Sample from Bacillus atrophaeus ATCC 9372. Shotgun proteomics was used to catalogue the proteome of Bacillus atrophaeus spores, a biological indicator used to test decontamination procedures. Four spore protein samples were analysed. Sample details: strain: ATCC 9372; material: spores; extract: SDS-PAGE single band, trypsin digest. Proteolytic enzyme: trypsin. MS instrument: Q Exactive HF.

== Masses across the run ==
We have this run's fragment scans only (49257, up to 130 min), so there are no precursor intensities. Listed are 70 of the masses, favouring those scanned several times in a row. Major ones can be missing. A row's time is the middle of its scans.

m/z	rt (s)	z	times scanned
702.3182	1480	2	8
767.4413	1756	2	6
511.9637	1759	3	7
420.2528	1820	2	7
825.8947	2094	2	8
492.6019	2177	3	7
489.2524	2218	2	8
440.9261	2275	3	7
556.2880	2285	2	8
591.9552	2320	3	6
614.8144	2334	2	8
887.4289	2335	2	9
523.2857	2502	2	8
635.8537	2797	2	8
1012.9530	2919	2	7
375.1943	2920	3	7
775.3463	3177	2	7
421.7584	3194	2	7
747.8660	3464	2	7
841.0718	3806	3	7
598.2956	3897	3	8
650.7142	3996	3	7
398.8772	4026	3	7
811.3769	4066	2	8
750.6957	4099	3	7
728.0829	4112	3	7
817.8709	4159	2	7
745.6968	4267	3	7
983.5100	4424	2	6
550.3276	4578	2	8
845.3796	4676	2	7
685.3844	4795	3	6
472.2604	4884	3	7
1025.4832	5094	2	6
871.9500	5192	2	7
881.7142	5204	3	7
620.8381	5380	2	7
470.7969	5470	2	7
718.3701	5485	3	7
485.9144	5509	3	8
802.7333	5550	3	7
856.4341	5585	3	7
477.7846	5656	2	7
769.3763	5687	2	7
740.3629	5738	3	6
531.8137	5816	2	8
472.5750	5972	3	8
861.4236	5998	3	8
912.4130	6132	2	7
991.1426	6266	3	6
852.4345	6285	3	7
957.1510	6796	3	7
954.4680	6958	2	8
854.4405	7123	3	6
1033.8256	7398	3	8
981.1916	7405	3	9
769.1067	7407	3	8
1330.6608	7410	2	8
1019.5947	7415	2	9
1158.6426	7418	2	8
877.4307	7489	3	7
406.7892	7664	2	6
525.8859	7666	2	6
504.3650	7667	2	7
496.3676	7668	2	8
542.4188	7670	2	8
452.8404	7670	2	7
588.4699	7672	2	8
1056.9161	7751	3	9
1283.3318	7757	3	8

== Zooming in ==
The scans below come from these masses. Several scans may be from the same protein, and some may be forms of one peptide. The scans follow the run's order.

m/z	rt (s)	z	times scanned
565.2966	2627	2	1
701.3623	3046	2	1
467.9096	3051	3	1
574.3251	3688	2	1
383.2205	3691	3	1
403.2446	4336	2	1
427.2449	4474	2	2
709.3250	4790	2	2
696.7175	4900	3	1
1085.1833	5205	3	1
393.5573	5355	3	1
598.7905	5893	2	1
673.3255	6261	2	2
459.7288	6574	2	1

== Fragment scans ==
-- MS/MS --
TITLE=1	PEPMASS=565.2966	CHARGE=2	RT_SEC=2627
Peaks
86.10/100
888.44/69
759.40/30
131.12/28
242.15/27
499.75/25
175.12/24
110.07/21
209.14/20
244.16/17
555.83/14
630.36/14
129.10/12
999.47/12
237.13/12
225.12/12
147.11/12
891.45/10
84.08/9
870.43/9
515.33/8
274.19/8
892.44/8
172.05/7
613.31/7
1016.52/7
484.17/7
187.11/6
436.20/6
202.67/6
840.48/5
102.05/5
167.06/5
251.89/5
Peptide call: IQEEDQIVR
Confidence: 99%
Assignments: y1 175.12, y2 274.19, y4 515.33, y5 630.36, y6 759.40, y7 888.44, b2 242.15, y7-H2O 870.43, y8-NH3 999.47, y8-H2O²⁺ 499.75, b2-NH3 225.12, imm. L/I 86.10, imm. E 102.05

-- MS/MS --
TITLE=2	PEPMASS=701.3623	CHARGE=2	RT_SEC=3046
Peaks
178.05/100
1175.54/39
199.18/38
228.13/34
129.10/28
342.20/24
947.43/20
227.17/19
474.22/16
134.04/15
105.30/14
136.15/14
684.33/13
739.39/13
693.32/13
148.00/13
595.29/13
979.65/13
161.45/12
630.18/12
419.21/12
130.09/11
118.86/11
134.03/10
Peptide call: LIDITNHGGYNGK
Confidence: 90%
Assignments: y6 595.29, y9 947.43, y9²⁺ 474.22, y11 1175.54, b2 227.17, b3 342.20, y1-H2O 129.10, y1-NH3 130.09, a2 199.18

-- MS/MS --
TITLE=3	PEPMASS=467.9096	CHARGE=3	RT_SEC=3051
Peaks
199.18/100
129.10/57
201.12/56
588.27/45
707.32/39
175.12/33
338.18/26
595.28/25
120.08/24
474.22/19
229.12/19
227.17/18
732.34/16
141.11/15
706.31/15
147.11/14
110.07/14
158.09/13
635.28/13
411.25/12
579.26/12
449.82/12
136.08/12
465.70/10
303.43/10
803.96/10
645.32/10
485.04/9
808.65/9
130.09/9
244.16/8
The same neutral mass as scan 2, at another charge and at about the same time. The peaks in common include that scan's b2, y6 and y9²⁺.
Peptide call: LIDITNHGGYNGK
Confidence: 90%
Assignments: y1 147.11, y6 595.28, y7 732.34, y9²⁺ 474.22, y11²⁺ 588.27, b2 227.17, y1-H2O 129.10, y1-NH3 130.09, y11-H2O²⁺ 579.26, a2 199.18, int(ID-CO) 201.12, int(ID) 229.12, imm. H 110.07, imm. Y 136.08

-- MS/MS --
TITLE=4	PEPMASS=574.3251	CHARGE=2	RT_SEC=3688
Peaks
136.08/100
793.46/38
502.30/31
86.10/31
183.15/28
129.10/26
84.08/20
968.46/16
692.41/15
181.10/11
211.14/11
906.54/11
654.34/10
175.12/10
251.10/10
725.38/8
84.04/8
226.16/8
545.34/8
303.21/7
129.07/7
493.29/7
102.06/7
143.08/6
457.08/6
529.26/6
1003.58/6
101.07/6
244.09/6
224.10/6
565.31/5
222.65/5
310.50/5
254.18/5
Peptide call: GSPITFEIKR
Confidence: 99%
Assignments: y1 175.12, y2 303.21, y4 545.34, y5 692.41, y6 793.46, y7 906.54, y8 1003.58, y8²⁺ 502.30, y8-H2O²⁺ 493.29, b3-H2O 224.10, precursor-H2O²⁺ 565.31, imm. E-H2O 84.04, imm. K-NH3 84.08, imm. L/I 86.10, imm. E 102.06

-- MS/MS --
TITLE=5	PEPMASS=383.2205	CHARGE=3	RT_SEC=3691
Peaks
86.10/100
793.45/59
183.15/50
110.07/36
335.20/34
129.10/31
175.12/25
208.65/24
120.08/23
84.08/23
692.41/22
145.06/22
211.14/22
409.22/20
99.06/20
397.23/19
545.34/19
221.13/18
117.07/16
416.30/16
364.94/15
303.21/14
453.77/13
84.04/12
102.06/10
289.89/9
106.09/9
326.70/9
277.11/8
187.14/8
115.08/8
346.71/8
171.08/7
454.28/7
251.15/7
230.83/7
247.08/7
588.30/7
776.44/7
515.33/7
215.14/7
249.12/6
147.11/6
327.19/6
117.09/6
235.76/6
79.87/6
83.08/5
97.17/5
Same neutral mass as scan 4, at another charge and at about the same time. Recurring here: scan 4's y1, y2, y4, y5 and y6.
Peptide call: GSPITFEIKR
Confidence: 99%
Assignments: y1 175.12, y2 303.21, y3 416.30, y3²⁺ 208.65, y4 545.34, y5 692.41, y5²⁺ 346.71, y6 793.45, y6²⁺ 397.23, y7²⁺ 453.77, y8³⁺ 335.20, b2 145.06, a2 117.07, int(PI-CO) 183.15, int(IT-CO) 187.14, int(PI) 211.14, int(IT) 215.14, int(TF-CO) 221.13, int(TF) 249.12, int(PITFE) 588.30, imm. E-H2O 84.04, imm. K-NH3 84.08, imm. L/I 86.10, imm. E 102.06, imm. F 120.08

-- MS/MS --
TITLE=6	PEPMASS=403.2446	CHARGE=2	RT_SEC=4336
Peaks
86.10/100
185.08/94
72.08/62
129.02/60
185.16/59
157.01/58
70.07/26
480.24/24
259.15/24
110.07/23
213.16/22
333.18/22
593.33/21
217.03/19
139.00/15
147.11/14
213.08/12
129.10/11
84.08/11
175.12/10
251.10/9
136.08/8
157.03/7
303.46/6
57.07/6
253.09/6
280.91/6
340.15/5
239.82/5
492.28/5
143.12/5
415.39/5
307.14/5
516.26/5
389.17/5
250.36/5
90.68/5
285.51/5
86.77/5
Peptide call: VLIFGEK
Confidence: 98%
Assignments: y1 147.11, y3 333.18, y4 480.24, y5 593.33, b2 213.16, y1-H2O 129.10, a2 185.16, imm. V 72.08, imm. K-NH3 84.08, imm. L/I 86.10

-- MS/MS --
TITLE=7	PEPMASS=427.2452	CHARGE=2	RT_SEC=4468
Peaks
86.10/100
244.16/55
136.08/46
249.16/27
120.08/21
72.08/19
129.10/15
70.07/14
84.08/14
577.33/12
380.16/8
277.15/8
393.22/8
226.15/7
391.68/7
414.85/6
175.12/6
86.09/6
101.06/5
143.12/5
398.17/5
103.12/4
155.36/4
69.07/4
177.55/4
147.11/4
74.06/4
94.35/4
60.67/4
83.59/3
Peptide call: IYFSVPK
Confidence: 85%
Alternative assignments: something unlisted (15%)
Assignments: y1 147.11, y2 244.16, y5 577.33, b2 277.15, y1-H2O 129.10, y2-H2O 226.15, a2 249.16, int(YFS-H2O) 380.16, int(YFS) 398.17, imm. P 70.07, imm. V 72.08, imm. K-NH3 84.08, imm. L/I 86.10, imm. F 120.08, imm. Y 136.08

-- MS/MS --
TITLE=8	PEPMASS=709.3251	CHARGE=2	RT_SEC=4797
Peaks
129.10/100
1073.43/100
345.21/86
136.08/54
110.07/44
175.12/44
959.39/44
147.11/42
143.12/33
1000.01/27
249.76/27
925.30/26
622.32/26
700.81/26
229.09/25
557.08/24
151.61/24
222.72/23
Peptide call: not identified

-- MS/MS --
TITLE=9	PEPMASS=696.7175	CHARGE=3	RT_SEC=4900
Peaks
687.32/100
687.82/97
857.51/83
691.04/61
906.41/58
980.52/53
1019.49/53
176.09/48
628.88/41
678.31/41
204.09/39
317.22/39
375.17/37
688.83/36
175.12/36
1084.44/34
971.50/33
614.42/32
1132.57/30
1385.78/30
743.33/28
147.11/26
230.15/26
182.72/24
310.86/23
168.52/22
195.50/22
Peptide call: KSEWTAEGITKNEAILGIK
Confidence: 90%
Assignments: y1 147.11, y3 317.22, y6 614.42, y8 857.51, y12²⁺ 628.88, y13 1385.78, y18²⁺ 980.52, b18²⁺ 971.50, precursor-NH3³⁺ 691.04

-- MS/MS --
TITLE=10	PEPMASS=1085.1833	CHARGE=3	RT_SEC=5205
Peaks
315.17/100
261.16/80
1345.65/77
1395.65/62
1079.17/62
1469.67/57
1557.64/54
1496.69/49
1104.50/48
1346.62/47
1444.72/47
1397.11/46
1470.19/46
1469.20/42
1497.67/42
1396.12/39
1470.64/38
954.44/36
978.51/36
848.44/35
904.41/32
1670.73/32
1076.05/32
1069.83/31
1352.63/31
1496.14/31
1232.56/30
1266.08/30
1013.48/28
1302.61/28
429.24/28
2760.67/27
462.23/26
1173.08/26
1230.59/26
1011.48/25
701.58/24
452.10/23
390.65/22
Peptide call: not identified

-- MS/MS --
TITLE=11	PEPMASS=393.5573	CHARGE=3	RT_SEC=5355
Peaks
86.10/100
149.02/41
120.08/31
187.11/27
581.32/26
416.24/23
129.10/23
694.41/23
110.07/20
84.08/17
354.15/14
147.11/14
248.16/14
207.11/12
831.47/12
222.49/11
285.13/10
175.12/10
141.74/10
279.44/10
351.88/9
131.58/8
Peptide call: LSFHISVFTK
Confidence: 99%
Assignments: y1 147.11, y2 248.16, y5 581.32, y6 694.41, y7 831.47, y7²⁺ 416.24, y1-H2O 129.10, int(SV) 187.11, int(FH) 285.13, imm. K-NH3 84.08, imm. L/I 86.10, imm. H 110.07, imm. F 120.08

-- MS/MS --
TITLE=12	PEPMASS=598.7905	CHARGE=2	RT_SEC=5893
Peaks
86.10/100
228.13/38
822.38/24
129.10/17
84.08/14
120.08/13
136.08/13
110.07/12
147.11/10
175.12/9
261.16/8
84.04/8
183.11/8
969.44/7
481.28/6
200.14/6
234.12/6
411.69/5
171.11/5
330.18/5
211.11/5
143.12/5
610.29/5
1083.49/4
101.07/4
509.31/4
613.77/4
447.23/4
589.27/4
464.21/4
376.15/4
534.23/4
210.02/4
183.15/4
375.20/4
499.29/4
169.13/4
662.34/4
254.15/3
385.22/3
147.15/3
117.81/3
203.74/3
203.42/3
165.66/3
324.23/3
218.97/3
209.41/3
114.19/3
Peptide call: INFPDYWNK
Confidence: 99%
Assignments: y1 147.11, y2 261.16, y3 447.23, y4 610.29, y6 822.38, y6²⁺ 411.69, y7 969.44, y8 1083.49, b2 228.13, b3 375.20, y1-H2O 129.10, b2-NH3 211.11, a2 200.14, int(PDY) 376.15, imm. K-NH3 84.08, imm. L/I 86.10, imm. F 120.08, imm. Y 136.08

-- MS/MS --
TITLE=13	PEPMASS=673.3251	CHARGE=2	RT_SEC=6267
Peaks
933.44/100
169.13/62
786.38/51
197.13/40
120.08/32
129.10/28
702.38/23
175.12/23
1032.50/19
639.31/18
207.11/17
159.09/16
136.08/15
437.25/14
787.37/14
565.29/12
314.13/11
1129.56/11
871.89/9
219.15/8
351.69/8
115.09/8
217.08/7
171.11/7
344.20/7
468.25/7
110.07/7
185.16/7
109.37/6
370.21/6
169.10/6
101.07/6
Peptide call: TDPVFFSDYVR
Confidence: 99%
Assignments: y1 175.12, y3 437.25, y5 639.31, y6 786.38, y7 933.44, y9 1129.56, y9²⁺ 565.29, b2 217.08, b3 314.13, int(PV-CO) 169.13, int(PV) 197.13, int(PVF) 344.20, imm. F 120.08, imm. Y 136.08

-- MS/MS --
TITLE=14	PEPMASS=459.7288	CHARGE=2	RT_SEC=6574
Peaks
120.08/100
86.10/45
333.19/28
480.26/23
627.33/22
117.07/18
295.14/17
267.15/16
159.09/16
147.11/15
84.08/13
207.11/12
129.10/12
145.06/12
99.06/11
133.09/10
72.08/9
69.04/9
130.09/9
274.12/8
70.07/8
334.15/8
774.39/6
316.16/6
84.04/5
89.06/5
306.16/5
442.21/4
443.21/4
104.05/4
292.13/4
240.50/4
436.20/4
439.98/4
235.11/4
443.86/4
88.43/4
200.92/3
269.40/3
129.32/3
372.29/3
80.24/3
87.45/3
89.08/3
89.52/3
Peptide call: GSFFFWK
Confidence: 99%
Assignments: y1 147.11, y2 333.19, y3 480.26, y4 627.33, y5 774.39, b2 145.06, b3 292.13, y1-H2O 129.10, y1-NH3 130.09, y2-NH3 316.16, b3-H2O 274.12, a2 117.07, int(SF-CO) 207.11, int(SF) 235.11, int(FF-CO) 267.15, int(FF) 295.14, int(FW-CO) 306.16, int(FW) 334.15, imm. K-NH3 84.08, imm. F 120.08, imm. W 159.09

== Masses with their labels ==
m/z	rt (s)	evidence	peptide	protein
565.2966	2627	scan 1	IQEEDQIVR	Lyase/dioxygenase (A0ABM5LXH4)
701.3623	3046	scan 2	LIDITNHGGYNGK	Lipoprotein component of the germination receptor B (A0ABM5M1Q7)
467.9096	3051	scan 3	LIDITNHGGYNGK	Lipoprotein component of the germination receptor B (A0ABM5M1Q7)
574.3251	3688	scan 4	GSPITFEIKR	Lipoprotein component of the germination receptor B (A0ABM5M1Q7)
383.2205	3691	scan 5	GSPITFEIKR	Lipoprotein component of the germination receptor B (A0ABM5M1Q7)
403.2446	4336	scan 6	VLIFGEK	Lipoprotein component of the germination receptor B (A0ABM5M1Q7)
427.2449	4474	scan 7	IYFSVPK	Lyase/dioxygenase (A0ABM5LXH4)
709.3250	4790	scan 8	no label	-
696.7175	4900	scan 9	KSEWTAEGITKNEAILGIK	Lyase/dioxygenase (A0ABM5LXH4)
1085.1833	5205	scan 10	no label	-
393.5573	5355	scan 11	LSFHISVFTK	Lipoprotein component of the germination receptor B (A0ABM5M1Q7)
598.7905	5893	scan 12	INFPDYWNK	Lipoprotein component of the germination receptor B (A0ABM5M1Q7)
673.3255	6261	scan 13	TDPVFFSDYVR	Lipoprotein component of the germination receptor B (A0ABM5M1Q7)
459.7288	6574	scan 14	GSFFFWK	Lyase/dioxygenase (A0ABM5LXH4)

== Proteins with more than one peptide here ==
- Scans 1, 7, 9 and 14: 4 peptides of Lyase/dioxygenase (BATR1942_08475, A0ABM5LXH4). These scans cover residues 80-93, 134-152 and 177-185 of its 307 residues.
- Scans 2, 3, 4, 5, 6, 11, 12 and 13: 6 peptides of Lipoprotein component of the germination receptor B (BATR1942_15795, A0ABM5M1Q7). These scans cover residues 98-104, 157-169, 246-255, 269-278 and 325-344 of its 374 residues.